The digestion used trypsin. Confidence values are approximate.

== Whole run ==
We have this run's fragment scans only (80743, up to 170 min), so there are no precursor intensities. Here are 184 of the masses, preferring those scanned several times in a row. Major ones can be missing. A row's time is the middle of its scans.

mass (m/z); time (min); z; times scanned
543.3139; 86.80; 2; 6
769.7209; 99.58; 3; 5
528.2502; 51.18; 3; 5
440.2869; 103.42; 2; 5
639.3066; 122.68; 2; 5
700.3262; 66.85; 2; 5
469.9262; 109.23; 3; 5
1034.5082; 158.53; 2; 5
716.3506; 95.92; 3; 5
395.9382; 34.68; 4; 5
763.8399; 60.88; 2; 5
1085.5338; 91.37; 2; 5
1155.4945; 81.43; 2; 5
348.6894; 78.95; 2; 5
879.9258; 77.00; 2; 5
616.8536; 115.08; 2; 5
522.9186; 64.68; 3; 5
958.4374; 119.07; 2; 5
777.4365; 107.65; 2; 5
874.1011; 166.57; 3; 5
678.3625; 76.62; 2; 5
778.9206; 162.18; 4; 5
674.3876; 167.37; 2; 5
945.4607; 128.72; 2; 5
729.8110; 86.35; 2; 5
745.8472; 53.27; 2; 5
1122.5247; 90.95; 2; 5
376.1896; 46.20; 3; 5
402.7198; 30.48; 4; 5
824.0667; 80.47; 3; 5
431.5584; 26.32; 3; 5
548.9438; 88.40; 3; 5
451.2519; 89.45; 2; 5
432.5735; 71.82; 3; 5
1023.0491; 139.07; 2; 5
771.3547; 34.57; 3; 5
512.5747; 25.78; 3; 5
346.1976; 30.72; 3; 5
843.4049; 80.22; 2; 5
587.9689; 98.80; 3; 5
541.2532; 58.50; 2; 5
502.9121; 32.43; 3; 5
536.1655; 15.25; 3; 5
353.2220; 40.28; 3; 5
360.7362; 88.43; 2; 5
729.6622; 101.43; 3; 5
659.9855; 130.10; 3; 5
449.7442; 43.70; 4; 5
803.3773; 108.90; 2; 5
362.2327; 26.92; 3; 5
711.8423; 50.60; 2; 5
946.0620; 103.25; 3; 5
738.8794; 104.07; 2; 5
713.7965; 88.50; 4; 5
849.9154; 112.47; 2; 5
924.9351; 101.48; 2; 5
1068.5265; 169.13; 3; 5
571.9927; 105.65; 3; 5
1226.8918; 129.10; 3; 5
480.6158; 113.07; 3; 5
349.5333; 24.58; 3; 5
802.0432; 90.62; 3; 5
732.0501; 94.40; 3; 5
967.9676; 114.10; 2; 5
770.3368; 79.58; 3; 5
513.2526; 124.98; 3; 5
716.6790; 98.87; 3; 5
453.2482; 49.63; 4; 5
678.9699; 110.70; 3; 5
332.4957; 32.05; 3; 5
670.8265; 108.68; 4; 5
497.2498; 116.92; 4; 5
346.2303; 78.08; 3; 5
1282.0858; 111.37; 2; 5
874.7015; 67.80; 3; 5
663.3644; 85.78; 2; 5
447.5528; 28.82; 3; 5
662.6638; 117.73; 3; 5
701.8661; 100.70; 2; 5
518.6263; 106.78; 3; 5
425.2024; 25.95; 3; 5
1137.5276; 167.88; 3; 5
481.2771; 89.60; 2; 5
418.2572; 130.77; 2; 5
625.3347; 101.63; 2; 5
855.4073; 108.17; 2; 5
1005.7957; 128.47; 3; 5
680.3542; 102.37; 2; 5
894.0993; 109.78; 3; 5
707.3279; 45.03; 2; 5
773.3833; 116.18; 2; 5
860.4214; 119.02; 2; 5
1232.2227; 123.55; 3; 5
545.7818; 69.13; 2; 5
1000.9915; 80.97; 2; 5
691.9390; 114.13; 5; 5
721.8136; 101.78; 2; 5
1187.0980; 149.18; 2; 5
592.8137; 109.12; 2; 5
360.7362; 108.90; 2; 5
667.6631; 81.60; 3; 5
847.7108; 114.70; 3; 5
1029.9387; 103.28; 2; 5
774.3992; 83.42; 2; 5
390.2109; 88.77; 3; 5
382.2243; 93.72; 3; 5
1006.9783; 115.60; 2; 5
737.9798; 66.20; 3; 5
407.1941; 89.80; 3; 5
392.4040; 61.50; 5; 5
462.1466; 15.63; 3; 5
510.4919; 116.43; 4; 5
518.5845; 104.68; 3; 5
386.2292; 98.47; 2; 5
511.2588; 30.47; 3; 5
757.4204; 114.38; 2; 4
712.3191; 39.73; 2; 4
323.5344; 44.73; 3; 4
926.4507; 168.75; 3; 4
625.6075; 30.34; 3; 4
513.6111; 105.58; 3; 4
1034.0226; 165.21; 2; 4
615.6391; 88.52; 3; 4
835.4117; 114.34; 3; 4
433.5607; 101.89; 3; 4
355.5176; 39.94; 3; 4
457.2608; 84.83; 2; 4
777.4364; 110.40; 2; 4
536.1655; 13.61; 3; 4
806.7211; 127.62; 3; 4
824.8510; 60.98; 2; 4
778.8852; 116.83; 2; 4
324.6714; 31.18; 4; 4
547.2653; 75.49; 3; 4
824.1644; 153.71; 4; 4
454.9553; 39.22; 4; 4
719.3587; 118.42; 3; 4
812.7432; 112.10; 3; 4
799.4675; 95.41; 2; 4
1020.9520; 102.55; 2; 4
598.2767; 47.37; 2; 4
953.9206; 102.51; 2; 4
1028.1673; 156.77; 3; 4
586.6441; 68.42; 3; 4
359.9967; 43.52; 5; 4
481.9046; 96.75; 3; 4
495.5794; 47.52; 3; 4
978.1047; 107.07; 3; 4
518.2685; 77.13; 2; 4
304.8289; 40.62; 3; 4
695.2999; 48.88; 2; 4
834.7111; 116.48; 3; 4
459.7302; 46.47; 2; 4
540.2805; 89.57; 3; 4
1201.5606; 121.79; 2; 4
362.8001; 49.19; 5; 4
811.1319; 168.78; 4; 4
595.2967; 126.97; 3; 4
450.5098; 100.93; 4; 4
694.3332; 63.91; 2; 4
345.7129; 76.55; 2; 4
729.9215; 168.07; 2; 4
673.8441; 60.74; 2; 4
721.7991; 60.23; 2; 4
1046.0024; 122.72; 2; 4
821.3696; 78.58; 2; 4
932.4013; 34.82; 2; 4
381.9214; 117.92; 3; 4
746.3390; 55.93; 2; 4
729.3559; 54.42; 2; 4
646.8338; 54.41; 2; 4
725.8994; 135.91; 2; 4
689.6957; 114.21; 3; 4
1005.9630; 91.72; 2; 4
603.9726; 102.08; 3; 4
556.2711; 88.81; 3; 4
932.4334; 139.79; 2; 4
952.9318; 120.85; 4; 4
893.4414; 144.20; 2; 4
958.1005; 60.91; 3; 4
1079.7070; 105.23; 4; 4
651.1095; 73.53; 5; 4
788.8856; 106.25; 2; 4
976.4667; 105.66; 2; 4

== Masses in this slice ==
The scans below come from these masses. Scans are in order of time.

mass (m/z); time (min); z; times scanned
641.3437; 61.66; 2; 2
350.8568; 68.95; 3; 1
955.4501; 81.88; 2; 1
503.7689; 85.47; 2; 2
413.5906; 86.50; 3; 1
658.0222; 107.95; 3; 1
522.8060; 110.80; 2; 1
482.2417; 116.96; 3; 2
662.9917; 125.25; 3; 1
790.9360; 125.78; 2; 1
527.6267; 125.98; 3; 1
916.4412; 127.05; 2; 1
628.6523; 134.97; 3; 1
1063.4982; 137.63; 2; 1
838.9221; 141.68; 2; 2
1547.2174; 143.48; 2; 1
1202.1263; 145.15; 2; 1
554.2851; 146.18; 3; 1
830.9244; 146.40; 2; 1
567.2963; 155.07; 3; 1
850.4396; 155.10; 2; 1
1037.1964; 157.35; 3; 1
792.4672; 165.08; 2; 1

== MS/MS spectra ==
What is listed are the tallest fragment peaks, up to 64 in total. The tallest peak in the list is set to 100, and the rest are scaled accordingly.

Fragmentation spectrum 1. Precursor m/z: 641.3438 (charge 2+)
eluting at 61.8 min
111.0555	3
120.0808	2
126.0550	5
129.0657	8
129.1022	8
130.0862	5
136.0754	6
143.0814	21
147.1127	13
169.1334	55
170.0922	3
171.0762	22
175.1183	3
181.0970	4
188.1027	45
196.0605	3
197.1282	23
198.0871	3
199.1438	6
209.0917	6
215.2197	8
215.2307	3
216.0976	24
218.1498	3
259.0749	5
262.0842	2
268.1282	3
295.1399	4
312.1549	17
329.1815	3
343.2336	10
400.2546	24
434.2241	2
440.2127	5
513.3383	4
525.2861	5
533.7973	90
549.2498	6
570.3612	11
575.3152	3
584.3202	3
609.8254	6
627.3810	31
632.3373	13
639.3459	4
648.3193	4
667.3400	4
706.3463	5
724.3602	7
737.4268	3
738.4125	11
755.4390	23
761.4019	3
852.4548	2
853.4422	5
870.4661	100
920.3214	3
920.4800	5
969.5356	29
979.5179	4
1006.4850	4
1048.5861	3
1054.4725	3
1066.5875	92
Plausible peptides:
#1 NTPVNEGGLGPVK [high, 99%]
Interpreted peaks:
147.1127: y1
343.2336: y3
400.2546: y4
513.3383: y5
570.3612: y6
627.3810: y7
870.4661: y9
969.5356: y10
1066.5875: y11
533.7973: y11++
584.3202: y12++
216.0976: b2
129.1022: y1-H2O
130.0862: y1-NH3
738.4125: y8-H2O
852.4548: y9-H2O
853.4422: y9-NH3
1048.5861: y11-H2O
525.2861: y11-NH3++
575.3152: y12-H2O++
198.0871: b2-H2O
295.1399: b3-H2O
188.1027: a2
632.3373: prec-H2O++
169.1334: internal PV-CO
197.1282: internal PV
440.2127: internal PVNE

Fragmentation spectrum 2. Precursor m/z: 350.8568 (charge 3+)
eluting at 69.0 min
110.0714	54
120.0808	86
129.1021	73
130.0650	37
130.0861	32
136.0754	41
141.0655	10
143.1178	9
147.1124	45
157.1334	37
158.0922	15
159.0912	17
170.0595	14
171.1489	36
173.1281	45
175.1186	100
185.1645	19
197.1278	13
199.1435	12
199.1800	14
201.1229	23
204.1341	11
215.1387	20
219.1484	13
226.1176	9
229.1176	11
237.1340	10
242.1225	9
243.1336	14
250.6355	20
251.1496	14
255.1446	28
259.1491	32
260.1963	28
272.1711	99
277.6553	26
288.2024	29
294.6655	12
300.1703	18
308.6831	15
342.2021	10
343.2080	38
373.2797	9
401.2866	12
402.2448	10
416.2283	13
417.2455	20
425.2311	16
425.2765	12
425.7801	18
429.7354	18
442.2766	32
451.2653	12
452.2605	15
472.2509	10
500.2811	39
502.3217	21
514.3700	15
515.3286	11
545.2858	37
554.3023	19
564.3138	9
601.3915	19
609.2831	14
Plausible peptides:
#1 KFWM[Oxidation]VAPR [high, 98%]
Interpreted peaks:
175.1186: y1
272.1711: y2
343.2080: y3
442.2766: y4
609.2831: b4
158.0922: y1-NH3
255.1446: y2-NH3
545.2858: b4-CH4SO
120.0808: imm. F
159.0912: imm. W

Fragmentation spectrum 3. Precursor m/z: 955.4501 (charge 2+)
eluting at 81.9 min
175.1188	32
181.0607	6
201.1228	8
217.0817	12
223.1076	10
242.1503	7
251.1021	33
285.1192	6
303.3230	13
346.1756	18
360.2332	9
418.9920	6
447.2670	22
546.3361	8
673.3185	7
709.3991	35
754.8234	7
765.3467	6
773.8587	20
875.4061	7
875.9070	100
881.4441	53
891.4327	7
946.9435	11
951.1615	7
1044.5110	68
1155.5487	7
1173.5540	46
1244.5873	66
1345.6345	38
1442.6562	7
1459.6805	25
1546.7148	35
Plausible peptides:
#1 YSISNTAEYGDYVSGKR [high, 99%]
Interpreted peaks:
175.1188: y1
360.2332: y3
447.2670: y4
546.3361: y5
709.3991: y6
881.4441: y8
1044.5110: y9
1173.5540: y10
1244.5873: y11
1345.6345: y12
673.3185: y12++
1459.6805: y13
1546.7148: y14
773.8587: y14++
251.1021: b2
1155.5487: y10-H2O
1442.6562: y13-NH3
765.3467: y14-NH3++
346.1756: b3-H2O
223.1076: a2
946.9435: prec-NH3++
201.1228: internal SI

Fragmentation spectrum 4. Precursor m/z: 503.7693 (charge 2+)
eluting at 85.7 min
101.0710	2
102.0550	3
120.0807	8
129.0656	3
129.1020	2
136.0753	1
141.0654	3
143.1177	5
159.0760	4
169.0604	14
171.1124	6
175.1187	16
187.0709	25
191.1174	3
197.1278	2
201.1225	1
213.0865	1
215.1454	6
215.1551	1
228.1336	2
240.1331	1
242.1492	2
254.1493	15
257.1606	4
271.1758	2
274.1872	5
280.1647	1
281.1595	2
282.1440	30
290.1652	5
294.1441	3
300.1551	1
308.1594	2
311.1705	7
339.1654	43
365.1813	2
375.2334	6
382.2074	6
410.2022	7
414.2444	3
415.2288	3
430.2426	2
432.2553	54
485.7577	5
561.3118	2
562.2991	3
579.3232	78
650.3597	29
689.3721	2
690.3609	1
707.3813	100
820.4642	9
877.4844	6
Plausible peptides:
#1 EGLGAFGTVR [high, 99%]
Interpreted peaks:
175.1187: y1
274.1872: y2
375.2334: y3
432.2553: y4
579.3232: y5
290.1652: y5++
650.3597: y6
707.3813: y7
820.4642: y8
877.4844: y9
187.0709: b2
300.1551: b3
257.1606: y2-NH3
414.2444: y4-H2O
415.2288: y4-NH3
561.3118: y5-H2O
562.2991: y5-NH3
281.1595: y5-H2O++
689.3721: y7-H2O
690.3609: y7-NH3
430.2426: y9-H2O++
169.0604: b2-H2O
282.1440: b3-H2O
339.1654: b4-H2O
410.2022: b5-H2O
102.0550: a1
159.0760: a2
101.0710: internal GA-CO
129.0656: internal GA
143.1177: internal GL-CO
171.1124: internal GL
201.1225: internal TV
228.1336: internal GLG
242.1492: internal LGA
120.0807: imm. F

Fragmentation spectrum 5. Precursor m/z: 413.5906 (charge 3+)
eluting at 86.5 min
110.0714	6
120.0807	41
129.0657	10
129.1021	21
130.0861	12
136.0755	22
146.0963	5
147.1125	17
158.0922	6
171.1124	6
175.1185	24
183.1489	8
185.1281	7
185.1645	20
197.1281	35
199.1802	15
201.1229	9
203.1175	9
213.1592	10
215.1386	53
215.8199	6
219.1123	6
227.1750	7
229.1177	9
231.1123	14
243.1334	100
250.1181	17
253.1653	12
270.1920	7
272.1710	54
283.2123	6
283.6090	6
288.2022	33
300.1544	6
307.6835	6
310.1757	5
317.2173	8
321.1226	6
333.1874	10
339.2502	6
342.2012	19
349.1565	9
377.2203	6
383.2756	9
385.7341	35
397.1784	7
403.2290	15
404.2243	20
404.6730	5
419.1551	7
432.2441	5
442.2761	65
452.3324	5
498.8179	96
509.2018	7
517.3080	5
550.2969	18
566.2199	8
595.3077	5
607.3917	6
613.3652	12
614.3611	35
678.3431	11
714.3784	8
Plausible peptides:
#1 EILLRPIAGTR [low, 50%]
#2 ELLLRPIAGTR [low, 50%]
These differ only by I and L, which have the same mass.
Interpreted peaks (first sequence):
175.1185: y1
333.1874: y3
404.2243: y4
517.3080: y5
614.3611: y6
307.6835: y6++
385.7341: y7++
442.2761: y8++
498.8179: y9++
243.1334: b2
158.0922: y1-NH3
377.2203: y7-NH3++
607.3917: b5-H2O
215.1386: a2
129.0657: internal AG
185.1281: internal IA
199.1802: internal IL-CO
227.1750: internal IL
270.1920: internal LR
383.2756: internal LLR

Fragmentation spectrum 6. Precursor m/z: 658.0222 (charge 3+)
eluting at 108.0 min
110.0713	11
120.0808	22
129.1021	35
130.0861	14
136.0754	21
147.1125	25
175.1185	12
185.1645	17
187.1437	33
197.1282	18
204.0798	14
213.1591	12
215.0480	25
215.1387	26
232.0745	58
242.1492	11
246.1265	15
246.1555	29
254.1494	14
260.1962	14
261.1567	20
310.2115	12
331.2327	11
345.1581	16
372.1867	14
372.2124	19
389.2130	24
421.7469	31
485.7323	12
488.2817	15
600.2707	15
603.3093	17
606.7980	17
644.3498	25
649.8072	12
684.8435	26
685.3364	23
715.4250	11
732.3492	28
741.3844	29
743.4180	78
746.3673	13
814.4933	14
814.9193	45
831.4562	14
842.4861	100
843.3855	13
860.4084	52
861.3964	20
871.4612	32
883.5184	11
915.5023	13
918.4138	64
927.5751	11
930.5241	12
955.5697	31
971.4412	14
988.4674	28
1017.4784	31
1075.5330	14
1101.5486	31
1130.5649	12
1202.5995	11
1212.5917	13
Plausible peptides:
#1 QRVPYVVIVGDEEVQNK [high, 99%]
Interpreted peaks:
147.1125: y1
261.1567: y2
389.2130: y3
488.2817: y4
746.3673: y6
861.3964: y7
918.4138: y8
1017.4784: y9
1130.5649: y10
644.3498: b5
743.4180: b6
372.2124: b6++
842.4861: b7
421.7469: b7++
955.5697: b8
129.1021: y1-H2O
130.0861: y1-NH3
372.1867: y3-NH3
843.3855: y7-H2O
715.4250: a6
814.4933: a7
927.5751: a8
185.1645: internal VI-CO
197.1282: internal VP
213.1591: internal VI
136.0754: imm. Y

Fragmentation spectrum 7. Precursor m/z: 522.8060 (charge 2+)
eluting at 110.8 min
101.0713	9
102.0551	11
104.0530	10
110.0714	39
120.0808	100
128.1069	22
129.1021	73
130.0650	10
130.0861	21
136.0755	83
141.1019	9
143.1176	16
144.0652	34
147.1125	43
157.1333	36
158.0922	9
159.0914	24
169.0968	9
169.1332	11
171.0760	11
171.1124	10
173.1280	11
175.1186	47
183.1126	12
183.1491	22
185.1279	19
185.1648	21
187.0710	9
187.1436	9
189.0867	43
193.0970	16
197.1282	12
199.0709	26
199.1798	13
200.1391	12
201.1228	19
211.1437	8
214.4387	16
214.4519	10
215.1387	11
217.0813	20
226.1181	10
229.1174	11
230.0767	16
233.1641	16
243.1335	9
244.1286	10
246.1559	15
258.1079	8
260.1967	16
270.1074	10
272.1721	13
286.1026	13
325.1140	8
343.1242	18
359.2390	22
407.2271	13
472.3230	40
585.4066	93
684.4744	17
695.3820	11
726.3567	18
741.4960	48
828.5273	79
Plausible peptides:
#1 DTSGVLLLAR [high, 99%]
Interpreted peaks:
175.1186: y1
246.1559: y2
359.2390: y3
472.3230: y4
585.4066: y5
684.4744: y6
741.4960: y7
828.5273: y8
217.0813: b2
158.0922: y1-NH3
199.0709: b2-H2O
286.1026: b3-H2O
343.1242: b4-H2O
189.0867: a2
226.1181: internal SGV-H2O
244.1286: internal SGV

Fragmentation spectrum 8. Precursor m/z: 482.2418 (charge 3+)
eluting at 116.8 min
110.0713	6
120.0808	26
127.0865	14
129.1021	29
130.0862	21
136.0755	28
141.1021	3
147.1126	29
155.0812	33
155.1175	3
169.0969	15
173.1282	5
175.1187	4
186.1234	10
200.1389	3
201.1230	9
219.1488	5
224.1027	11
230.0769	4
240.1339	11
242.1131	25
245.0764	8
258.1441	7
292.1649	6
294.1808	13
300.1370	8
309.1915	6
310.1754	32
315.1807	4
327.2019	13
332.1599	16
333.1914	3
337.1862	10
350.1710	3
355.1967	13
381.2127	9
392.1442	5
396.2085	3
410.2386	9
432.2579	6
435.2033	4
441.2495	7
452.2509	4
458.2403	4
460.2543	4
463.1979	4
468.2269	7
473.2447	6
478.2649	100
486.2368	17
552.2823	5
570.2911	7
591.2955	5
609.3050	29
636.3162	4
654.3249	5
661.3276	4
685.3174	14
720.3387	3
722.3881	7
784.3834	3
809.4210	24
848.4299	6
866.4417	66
Plausible peptides:
#1 GKFVN[Deamidated]NVDEFFK [low, 50%]
#2 GKFVNN[Deamidated]VDEFFK [low, 50%]
These differ only in where the modification sits.
Interpreted peaks (first sequence):
147.1126: y1
294.1808: y2
441.2495: y3
570.2911: y4
685.3174: y5
784.3834: y6
186.1234: b2
333.1914: b3
432.2579: b4
661.3276: b6
129.1021: y1-H2O
130.0862: y1-NH3
552.2823: y4-H2O
169.0969: b2-NH3
315.1807: b3-H2O
392.1442: internal DEF
120.0808: imm. F

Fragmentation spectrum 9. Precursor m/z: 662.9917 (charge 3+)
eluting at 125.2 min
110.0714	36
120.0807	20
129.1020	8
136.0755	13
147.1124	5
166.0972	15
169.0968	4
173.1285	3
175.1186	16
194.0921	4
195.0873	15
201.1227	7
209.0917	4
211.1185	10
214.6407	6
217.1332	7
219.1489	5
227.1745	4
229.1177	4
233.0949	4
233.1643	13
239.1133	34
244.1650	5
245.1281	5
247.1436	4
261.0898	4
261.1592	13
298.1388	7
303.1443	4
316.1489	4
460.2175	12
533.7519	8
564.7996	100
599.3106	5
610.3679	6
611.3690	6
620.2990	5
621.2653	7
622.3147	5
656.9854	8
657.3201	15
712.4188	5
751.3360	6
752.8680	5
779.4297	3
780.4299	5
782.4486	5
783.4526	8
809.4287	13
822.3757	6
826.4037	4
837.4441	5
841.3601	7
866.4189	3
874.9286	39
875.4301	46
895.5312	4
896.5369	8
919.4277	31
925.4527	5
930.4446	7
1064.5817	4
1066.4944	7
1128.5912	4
Plausible peptides:
#1 HTPFFDNYRPQFYVR [fairly high, 85%]
#2 HTPFFNDYRPQFYVR [very low, 15%]
The order of two neighbouring residues is in doubt.
Interpreted peaks (first sequence):
175.1186: y1
809.4287: y6
1128.5912: y8
564.7996: y8++
752.8680: y11++
826.4037: y12++
874.9286: y13++
925.4527: y14++
239.1133: b2
866.4189: y13-NH3++
841.3601: b7-H2O
211.1185: a2
656.9854: prec-H2O+++
657.3201: prec-NH3+++
217.1332: internal PF-CO
245.1281: internal PF
621.2653: internal PFFDN
110.0714: imm. H
120.0807: imm. F
136.0755: imm. Y
875.4301: y13++ 13C

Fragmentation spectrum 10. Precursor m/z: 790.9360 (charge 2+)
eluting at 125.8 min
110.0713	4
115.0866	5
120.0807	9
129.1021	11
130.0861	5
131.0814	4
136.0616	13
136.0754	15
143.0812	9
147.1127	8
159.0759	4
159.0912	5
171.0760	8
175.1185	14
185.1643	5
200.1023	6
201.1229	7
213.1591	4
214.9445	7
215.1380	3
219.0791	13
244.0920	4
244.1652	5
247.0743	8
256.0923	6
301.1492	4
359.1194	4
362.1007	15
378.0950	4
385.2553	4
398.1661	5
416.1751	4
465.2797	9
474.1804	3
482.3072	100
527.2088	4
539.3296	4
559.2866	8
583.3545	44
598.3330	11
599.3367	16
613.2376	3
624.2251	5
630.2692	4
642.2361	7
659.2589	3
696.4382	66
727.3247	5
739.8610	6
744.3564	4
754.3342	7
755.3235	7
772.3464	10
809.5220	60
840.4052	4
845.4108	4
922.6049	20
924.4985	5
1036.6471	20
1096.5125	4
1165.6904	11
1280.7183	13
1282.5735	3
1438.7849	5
Plausible peptides:
#1 AAGTDENILLTPPIR [high, 99%]
Interpreted peaks:
175.1185: y1
385.2553: y3
482.3072: y4
583.3545: y5
696.4382: y6
809.5220: y7
922.6049: y8
1036.6471: y9
1165.6904: y10
1280.7183: y11
1438.7849: y13
143.0812: b2
200.1023: b3
301.1492: b4
416.1751: b5
659.2589: b7
772.3464: b8
465.2797: y4-NH3
398.1661: b5-H2O
527.2088: b6-H2O
642.2361: b7-NH3
754.3342: b8-H2O
755.3235: b8-NH3
115.0866: a2
131.0814: internal GT-CO
159.0759: internal GT
215.1380: internal LT
244.0920: internal EN
359.1194: internal DEN

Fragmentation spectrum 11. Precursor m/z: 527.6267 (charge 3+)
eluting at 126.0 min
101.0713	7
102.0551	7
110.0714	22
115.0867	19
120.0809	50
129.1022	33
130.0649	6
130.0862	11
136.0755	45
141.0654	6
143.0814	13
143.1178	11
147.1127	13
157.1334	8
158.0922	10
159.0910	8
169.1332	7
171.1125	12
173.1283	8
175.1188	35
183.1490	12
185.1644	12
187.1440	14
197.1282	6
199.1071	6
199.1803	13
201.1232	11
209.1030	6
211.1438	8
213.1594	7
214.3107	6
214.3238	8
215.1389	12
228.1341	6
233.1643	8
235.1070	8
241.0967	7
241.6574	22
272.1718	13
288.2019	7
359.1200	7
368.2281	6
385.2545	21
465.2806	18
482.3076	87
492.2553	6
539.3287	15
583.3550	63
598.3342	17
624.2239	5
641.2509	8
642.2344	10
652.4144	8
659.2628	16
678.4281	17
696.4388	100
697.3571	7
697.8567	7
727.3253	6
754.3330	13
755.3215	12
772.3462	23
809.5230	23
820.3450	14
The same neutral mass as scan 10, at another charge and at about the same time. The peaks in common include scan 10's b7, b8, y1, y3, y4, y5, y6 and y7.
Plausible peptides:
#1 AAGTDENILLTPPIR [high, 99%]
Interpreted peaks:
175.1188: y1
288.2019: y2
385.2545: y3
482.3076: y4
241.6574: y4++
583.3550: y5
696.4388: y6
809.5230: y7
143.0814: b2
659.2628: b7
772.3462: b8
158.0922: y1-NH3
368.2281: y3-NH3
465.2806: y4-NH3
678.4281: y6-H2O
641.2509: b7-H2O
642.2344: b7-NH3
754.3330: b8-H2O
755.3215: b8-NH3
115.0867: a2
171.1125: internal TP-CO
183.1490: internal PI-CO
187.1440: internal LT-CO
197.1282: internal LT-H2O
199.1071: internal TP
211.1438: internal PI
215.1389: internal LT
228.1341: internal NI
359.1200: internal DEN
102.0551: imm. E

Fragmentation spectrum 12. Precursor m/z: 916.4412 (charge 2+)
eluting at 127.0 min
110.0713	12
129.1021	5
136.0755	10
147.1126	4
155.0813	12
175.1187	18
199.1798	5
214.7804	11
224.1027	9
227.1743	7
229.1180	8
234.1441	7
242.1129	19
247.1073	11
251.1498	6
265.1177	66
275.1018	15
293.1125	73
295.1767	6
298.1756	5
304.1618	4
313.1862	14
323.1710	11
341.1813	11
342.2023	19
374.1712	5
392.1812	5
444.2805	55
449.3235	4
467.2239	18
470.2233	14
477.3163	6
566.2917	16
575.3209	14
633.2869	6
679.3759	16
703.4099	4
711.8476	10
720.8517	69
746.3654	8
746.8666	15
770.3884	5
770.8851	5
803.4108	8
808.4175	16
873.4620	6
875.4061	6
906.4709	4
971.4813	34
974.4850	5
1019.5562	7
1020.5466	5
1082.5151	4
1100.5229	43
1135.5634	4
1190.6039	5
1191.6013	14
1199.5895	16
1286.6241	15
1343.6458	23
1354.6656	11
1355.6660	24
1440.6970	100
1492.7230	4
Plausible peptides:
#1 EYVPGSVEYELVYER [high, 99%]
Interpreted peaks:
175.1187: y1
304.1618: y2
467.2239: y3
566.2917: y4
679.3759: y5
808.4175: y6
971.4813: y7
1100.5229: y8
1199.5895: y9
1286.6241: y10
1343.6458: y11
1440.6970: y12
720.8517: y12++
770.3884: y13++
293.1125: b2
392.1812: b3
633.2869: b6
1082.5151: y8-H2O
711.8476: y12-H2O++
275.1018: b2-H2O
374.1712: b3-H2O
265.1177: a2
155.0813: internal PG
224.1027: internal PGS-H2O
229.1180: internal VE
242.1129: internal PGS
341.1813: internal VPGS
342.2023: internal ELV
470.2233: internal PGSVE
136.0755: imm. Y
770.8851: y13++ 13C

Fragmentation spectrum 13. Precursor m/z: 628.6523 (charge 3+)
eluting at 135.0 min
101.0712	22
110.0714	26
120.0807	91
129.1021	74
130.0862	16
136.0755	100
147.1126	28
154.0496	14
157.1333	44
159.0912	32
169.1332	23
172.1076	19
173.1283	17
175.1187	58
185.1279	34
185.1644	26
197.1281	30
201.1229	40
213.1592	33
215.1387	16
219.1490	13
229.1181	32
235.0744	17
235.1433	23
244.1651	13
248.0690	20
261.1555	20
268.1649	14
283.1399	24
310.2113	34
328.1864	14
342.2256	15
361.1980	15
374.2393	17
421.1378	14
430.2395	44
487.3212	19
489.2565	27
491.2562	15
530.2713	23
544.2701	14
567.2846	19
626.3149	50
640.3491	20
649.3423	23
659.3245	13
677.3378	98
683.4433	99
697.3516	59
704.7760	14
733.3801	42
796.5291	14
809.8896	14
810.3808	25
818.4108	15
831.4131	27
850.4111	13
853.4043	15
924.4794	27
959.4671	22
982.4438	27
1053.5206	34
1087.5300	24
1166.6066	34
Plausible peptides:
#1 LASM[Oxidation]GEILENIAHQWR [high, 99%]
Interpreted peaks:
175.1187: y1
361.1980: y2
489.2565: y3
626.3149: y4
697.3516: y5
924.4794: y7
1053.5206: y8
1166.6066: y9
640.3491: y10++
733.3801: y12++
850.4111: y14++
185.1279: b2
818.4108: y14-CH4SO++
157.1333: a2
244.1651: a3
421.1378: internal SM[Oxidation]GE
101.0712: imm. Q
110.0714: imm. H
159.0912: imm. W

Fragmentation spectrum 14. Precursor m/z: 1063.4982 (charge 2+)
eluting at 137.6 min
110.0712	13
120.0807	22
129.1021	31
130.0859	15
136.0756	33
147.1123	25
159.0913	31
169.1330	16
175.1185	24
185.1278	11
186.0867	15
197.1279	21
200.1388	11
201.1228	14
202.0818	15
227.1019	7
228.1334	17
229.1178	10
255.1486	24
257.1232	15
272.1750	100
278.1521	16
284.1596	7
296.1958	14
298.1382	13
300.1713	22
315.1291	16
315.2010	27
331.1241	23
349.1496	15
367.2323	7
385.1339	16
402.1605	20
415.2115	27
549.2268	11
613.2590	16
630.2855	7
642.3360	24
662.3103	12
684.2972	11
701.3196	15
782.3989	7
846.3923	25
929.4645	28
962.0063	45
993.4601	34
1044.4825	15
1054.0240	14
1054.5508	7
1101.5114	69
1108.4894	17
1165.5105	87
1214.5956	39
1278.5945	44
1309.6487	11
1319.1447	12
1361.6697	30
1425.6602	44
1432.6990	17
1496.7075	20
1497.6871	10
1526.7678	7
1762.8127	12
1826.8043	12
Plausible peptides:
#1 WISNEAFLGDFGM[Oxidation]GGLHMK [high, 99%]
Interpreted peaks:
147.1123: y1
278.1521: y2
415.2115: y3
642.3360: y6
846.3923: y8
993.4601: y9
1108.4894: y10
1165.5105: y11
1278.5945: y12
1425.6602: y13
1496.7075: y14
1826.8043: y17
300.1713: b2
630.2855: b5
701.3196: b6
129.1021: y1-H2O
130.0859: y1-NH3
782.3989: y8-CH4SO
929.4645: y9-CH4SO
1044.4825: y10-CH4SO
1101.5114: y11-CH4SO
1214.5956: y12-CH4SO
1361.6697: y13-CH4SO
1432.6990: y14-CH4SO
1762.8127: y17-CH4SO
613.2590: b5-NH3
684.2972: b6-NH3
272.1750: a2
201.1228: internal IS
202.0818: internal SN
228.1334: internal GGL
315.1291: internal NEA
331.1241: internal SNE
402.1605: internal SNEA
110.0712: imm. H
120.0807: imm. F
159.0913: imm. W

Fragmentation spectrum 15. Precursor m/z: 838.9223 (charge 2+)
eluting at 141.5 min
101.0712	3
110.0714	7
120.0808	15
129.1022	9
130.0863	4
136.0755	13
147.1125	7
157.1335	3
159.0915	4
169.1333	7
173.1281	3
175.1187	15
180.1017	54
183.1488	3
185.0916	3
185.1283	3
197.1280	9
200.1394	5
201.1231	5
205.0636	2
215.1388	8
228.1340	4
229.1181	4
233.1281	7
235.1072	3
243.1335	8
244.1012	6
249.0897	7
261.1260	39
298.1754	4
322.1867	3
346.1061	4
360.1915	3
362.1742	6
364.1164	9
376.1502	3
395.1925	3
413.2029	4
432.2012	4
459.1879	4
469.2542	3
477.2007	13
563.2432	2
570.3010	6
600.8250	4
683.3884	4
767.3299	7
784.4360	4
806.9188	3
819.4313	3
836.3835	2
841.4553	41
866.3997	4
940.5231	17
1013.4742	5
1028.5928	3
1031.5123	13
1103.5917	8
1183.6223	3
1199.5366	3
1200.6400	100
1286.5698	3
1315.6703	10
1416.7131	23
Plausible peptides: none found

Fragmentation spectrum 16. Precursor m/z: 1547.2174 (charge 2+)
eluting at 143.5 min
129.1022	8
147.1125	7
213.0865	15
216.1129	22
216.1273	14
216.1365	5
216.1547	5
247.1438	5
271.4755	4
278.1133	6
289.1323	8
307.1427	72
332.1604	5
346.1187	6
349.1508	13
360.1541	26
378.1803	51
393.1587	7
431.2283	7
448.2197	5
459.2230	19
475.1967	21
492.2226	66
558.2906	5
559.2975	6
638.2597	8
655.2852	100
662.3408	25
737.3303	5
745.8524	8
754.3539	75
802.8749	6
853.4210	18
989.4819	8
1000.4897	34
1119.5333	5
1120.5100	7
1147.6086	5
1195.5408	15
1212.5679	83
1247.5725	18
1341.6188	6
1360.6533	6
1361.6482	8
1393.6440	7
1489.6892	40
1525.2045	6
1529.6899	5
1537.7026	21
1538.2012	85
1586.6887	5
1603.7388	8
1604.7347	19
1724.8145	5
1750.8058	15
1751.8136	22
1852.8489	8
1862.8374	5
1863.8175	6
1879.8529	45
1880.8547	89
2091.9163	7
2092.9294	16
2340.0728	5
Plausible peptides:
#1 NMFIRP[Oxidation]TEDELENFEPDFVVYNAC[Carbamidomethyl]K [fairly high, 85%]
#2 anything else [very low, 15%]
Interpreted peaks:
147.1125: y1
307.1427: y2
378.1803: y3
492.2226: y4
655.2852: y5
754.3539: y6
853.4210: y7
1000.4897: y8
1212.5679: y10
1341.6188: y11
393.1587: b3
662.3408: b5
1120.5100: b9
129.1022: y1-H2O
289.1323: y2-H2O
475.1967: y4-NH3
638.2597: y5-NH3
737.3303: y6-NH3
1195.5408: y10-NH3
1863.8175: b15-H2O
1538.2012: prec-H2O++
213.0865: internal PD
247.1438: internal FV
278.1133: internal YN
346.1187: internal NAC[Carbamidomethyl]
349.1508: internal YNA
360.1541: internal PDF
448.2197: internal VYNA
459.2230: internal PDFV
558.2906: internal PDFVV

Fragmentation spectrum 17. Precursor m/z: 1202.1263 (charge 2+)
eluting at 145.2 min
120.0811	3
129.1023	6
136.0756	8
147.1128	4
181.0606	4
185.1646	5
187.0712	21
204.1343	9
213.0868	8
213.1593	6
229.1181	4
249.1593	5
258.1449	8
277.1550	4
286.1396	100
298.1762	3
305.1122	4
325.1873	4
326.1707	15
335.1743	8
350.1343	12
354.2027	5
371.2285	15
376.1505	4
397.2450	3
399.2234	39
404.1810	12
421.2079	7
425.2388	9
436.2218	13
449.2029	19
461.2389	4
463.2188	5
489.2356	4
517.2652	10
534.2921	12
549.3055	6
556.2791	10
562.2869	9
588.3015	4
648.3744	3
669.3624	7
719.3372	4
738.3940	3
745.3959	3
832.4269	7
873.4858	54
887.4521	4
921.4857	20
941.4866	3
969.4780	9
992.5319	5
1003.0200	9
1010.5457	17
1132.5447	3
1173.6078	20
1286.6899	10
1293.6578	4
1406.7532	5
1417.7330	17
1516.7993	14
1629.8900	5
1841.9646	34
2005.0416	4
Plausible peptides:
#1 GEVIYPDIVM[Oxidation]IFHPQVITMGK [high, 99%]
Interpreted peaks:
147.1128: y1
204.1343: y2
335.1743: y3
436.2218: y4
549.3055: y5
648.3744: y6
873.4858: y8
1010.5457: y9
1417.7330: y12
1516.7993: y13
1629.8900: y14
1841.9646: y16
921.4857: y16++
2005.0416: y17
1003.0200: y17++
1173.6078: y20++
187.0712: b2
286.1396: b3
399.2234: b4
562.2869: b5
887.4521: b8
129.1023: y1-H2O
992.5319: y9-H2O
258.1449: a3
371.2285: a4
534.2921: a5
185.1646: internal VI-CO
213.0868: internal PD
213.1593: internal VI
229.1181: internal EV
249.1593: internal IY-CO
277.1550: internal IY
325.1873: internal PQV
326.1707: internal PDI
376.1505: internal YPD
425.2388: internal PDIV
489.2356: internal IYPD
120.0811: imm. F
136.0756: imm. Y

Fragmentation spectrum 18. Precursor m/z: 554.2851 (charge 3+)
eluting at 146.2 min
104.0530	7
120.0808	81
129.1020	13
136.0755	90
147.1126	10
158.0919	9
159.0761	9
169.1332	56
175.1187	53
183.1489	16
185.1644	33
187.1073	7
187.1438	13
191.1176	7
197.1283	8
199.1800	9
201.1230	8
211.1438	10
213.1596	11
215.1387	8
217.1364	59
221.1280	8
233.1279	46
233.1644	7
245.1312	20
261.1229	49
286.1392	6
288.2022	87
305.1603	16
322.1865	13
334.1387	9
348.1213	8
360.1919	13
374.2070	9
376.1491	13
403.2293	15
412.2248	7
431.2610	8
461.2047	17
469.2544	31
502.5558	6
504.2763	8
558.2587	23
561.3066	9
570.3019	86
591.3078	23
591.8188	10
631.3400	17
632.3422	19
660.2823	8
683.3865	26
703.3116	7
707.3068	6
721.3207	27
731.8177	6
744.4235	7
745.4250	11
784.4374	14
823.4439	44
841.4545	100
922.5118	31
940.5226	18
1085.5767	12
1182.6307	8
Plausible peptides: no confident match

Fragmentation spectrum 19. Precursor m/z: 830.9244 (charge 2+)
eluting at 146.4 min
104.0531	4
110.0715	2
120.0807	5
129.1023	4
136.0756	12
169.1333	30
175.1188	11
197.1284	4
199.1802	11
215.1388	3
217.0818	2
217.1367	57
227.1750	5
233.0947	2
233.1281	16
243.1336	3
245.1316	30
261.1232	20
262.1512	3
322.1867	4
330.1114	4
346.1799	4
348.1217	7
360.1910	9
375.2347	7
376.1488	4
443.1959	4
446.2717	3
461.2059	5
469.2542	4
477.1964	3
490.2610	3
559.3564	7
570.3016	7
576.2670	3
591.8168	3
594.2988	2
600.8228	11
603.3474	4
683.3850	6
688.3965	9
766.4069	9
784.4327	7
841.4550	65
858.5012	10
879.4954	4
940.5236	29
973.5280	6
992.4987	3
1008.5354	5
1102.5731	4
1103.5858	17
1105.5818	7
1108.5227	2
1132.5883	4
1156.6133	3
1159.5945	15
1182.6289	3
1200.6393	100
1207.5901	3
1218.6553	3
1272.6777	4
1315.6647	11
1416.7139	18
Plausible peptides: unassigned

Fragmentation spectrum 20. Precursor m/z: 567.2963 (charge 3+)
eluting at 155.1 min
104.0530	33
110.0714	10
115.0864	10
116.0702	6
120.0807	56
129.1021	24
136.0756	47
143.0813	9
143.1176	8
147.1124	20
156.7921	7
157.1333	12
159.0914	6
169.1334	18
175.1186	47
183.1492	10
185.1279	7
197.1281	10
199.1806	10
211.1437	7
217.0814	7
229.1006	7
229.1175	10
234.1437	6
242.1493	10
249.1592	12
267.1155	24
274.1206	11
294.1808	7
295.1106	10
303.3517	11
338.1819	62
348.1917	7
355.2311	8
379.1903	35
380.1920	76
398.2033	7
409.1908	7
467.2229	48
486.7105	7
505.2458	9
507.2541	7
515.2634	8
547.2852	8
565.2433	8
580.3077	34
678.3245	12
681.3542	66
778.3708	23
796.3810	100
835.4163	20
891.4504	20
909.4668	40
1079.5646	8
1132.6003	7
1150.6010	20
Plausible peptides:
#1 AAMYIAGLIDTLEYR [high, 99%]
Interpreted peaks:
175.1186: y1
338.1819: y2
467.2229: y3
580.3077: y4
681.3542: y5
796.3810: y6
909.4668: y7
1079.5646: y9
1150.6010: y10
143.0813: b2
274.1206: b3
678.3245: b7
778.3708: y6-H2O
891.4504: y7-H2O
1132.6003: y10-H2O
115.0864: a2
157.1333: internal IA-CO
185.1279: internal IA
217.0814: internal DT
229.1175: internal ID
242.1493: internal IAG
267.1155: internal MY-CO
295.1106: internal MY
348.1917: internal YIA
355.2311: internal IAGL
104.0530: imm. M
136.0756: imm. Y

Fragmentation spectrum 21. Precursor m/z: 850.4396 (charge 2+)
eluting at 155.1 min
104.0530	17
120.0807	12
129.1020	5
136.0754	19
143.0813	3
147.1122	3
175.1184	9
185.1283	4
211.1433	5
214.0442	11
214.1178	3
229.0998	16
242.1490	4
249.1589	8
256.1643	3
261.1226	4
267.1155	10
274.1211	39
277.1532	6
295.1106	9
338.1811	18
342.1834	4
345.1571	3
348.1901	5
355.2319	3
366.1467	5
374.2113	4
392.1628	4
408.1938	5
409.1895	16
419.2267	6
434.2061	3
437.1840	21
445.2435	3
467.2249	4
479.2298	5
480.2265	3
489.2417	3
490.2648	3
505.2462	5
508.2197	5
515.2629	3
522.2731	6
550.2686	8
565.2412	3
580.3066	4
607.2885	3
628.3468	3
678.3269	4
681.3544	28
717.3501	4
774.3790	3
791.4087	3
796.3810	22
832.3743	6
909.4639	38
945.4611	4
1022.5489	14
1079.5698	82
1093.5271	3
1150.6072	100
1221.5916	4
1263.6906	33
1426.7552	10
The same neutral mass as scan 20, in a different charge state and at about the same time. Recurring here: that scan's y2, y3, y4, y5, y6, y7, y9 and y10.
Plausible peptides:
#1 AAMYIAGLIDTLEYR [high, 99%]
Interpreted peaks:
175.1184: y1
338.1811: y2
467.2249: y3
580.3066: y4
681.3544: y5
796.3810: y6
909.4639: y7
1022.5489: y8
1079.5698: y9
1150.6072: y10
1263.6906: y11
1426.7552: y12
143.0813: b2
274.1211: b3
437.1840: b4
550.2686: b5
678.3269: b7
791.4087: b8
409.1895: a4
522.2731: a5
185.1283: internal IA
242.1490: internal IAG
249.1589: internal YI-CO
267.1155: internal MY-CO
277.1532: internal YI
295.1106: internal MY
348.1901: internal YIA
355.2319: internal IAGL
366.1467: internal AMY
408.1938: internal MYI
479.2298: internal AMYI
104.0530: imm. M
136.0754: imm. Y

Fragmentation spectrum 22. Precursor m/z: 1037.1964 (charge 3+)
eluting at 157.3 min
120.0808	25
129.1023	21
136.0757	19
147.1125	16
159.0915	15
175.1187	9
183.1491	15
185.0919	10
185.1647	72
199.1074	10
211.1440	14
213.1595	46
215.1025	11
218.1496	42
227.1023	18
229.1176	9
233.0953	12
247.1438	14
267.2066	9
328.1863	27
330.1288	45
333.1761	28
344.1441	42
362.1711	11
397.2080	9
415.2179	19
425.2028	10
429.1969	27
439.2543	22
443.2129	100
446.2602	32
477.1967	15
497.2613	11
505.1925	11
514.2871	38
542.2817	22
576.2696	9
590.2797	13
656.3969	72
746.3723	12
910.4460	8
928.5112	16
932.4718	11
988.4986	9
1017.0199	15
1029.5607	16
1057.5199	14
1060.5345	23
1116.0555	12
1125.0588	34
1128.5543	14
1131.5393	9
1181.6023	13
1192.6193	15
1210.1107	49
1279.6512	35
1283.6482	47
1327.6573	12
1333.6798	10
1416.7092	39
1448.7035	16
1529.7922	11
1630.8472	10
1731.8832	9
Plausible peptides:
#1 VLDDAFGIESALM[Oxidation]TTIHSYTGSQPILDAK [fairly high, 90%]
Interpreted peaks:
147.1125: y1
218.1496: y2
333.1761: y3
446.2602: y4
656.3969: y6
928.5112: y9
1029.5607: y10
1192.6193: y11
1279.6512: y12
1416.7092: y13
1529.7922: y14
1630.8472: y15
1731.8832: y16
213.1595: b2
328.1863: b3
443.2129: b4
129.1023: y1-H2O
425.2028: b4-H2O
185.1647: a2
415.2179: a4
183.1491: internal PI-CO
211.1440: internal PI
229.1176: internal LD
344.1441: internal LDD
362.1711: internal LM[Oxidation]T
439.2543: internal PILD
120.0808: imm. F
136.0757: imm. Y

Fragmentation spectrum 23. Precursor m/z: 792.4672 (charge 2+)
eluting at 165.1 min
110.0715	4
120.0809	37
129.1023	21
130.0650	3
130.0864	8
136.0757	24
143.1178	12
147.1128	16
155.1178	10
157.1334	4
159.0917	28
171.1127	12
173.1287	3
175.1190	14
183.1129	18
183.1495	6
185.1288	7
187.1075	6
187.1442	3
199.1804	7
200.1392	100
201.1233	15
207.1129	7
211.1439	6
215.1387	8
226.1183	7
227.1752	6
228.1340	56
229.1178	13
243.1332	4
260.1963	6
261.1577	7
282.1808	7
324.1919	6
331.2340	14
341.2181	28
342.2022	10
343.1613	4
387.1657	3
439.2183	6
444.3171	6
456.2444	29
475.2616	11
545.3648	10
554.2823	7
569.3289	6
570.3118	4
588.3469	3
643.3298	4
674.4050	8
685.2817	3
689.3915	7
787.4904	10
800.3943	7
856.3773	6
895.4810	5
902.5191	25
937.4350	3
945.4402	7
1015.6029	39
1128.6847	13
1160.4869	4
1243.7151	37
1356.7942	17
Plausible peptides:
#1 NLLDILDIETIALK [high, 99%]
Interpreted peaks:
147.1128: y1
260.1963: y2
331.2340: y3
444.3171: y4
545.3648: y5
674.4050: y6
787.4904: y7
902.5191: y8
1015.6029: y9
1128.6847: y10
1243.7151: y11
1356.7942: y12
228.1340: b2
341.2181: b3
456.2444: b4
569.3289: b5
129.1023: y1-H2O
130.0864: y1-NH3
324.1919: b3-NH3
439.2183: b4-NH3
200.1392: a2
157.1334: internal IA-CO
185.1288: internal IA
187.1442: internal TI-CO
199.1804: internal LL-CO
201.1233: internal LD-CO
215.1387: internal TI
227.1752: internal LL
229.1178: internal LD
243.1332: internal IE
342.2022: internal LLD

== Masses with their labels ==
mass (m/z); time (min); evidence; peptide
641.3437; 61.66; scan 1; NTPVNEGGLGPVK
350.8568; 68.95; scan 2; KFWM[Oxidation]VAPR
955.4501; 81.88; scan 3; YSISNTAEYGDYVSGKR
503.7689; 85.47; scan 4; EGLGAFGTVR
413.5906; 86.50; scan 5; EILLRPIAGTR (I or L uncertain)
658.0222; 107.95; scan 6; QRVPYVVIVGDEEVQNK
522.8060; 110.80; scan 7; DTSGVLLLAR
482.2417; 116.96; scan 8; GKFVN[Deamidated]NVDEFFK (site uncertain)
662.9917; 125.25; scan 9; HTPFFDNYRPQFYVR
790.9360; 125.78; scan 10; AAGTDENILLTPPIR
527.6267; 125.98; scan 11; AAGTDENILLTPPIR
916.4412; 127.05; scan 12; EYVPGSVEYELVYER
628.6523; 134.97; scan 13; LASM[Oxidation]GEILENIAHQWR
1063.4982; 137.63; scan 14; WISNEAFLGDFGM[Oxidation]GGLHMK
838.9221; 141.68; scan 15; unknown
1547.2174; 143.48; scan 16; NMFIRP[Oxidation]TEDELENFEPDFVVYNAC[Carbamidomethyl]K
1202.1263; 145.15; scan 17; GEVIYPDIVM[Oxidation]IFHPQVITMGK
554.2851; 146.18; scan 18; unknown
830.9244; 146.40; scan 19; unknown
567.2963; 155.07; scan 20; AAMYIAGLIDTLEYR
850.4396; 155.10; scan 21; AAMYIAGLIDTLEYR
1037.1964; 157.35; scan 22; VLDDAFGIESALM[Oxidation]TTIHSYTGSQPILDAK
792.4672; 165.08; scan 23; NLLDILDIETIALK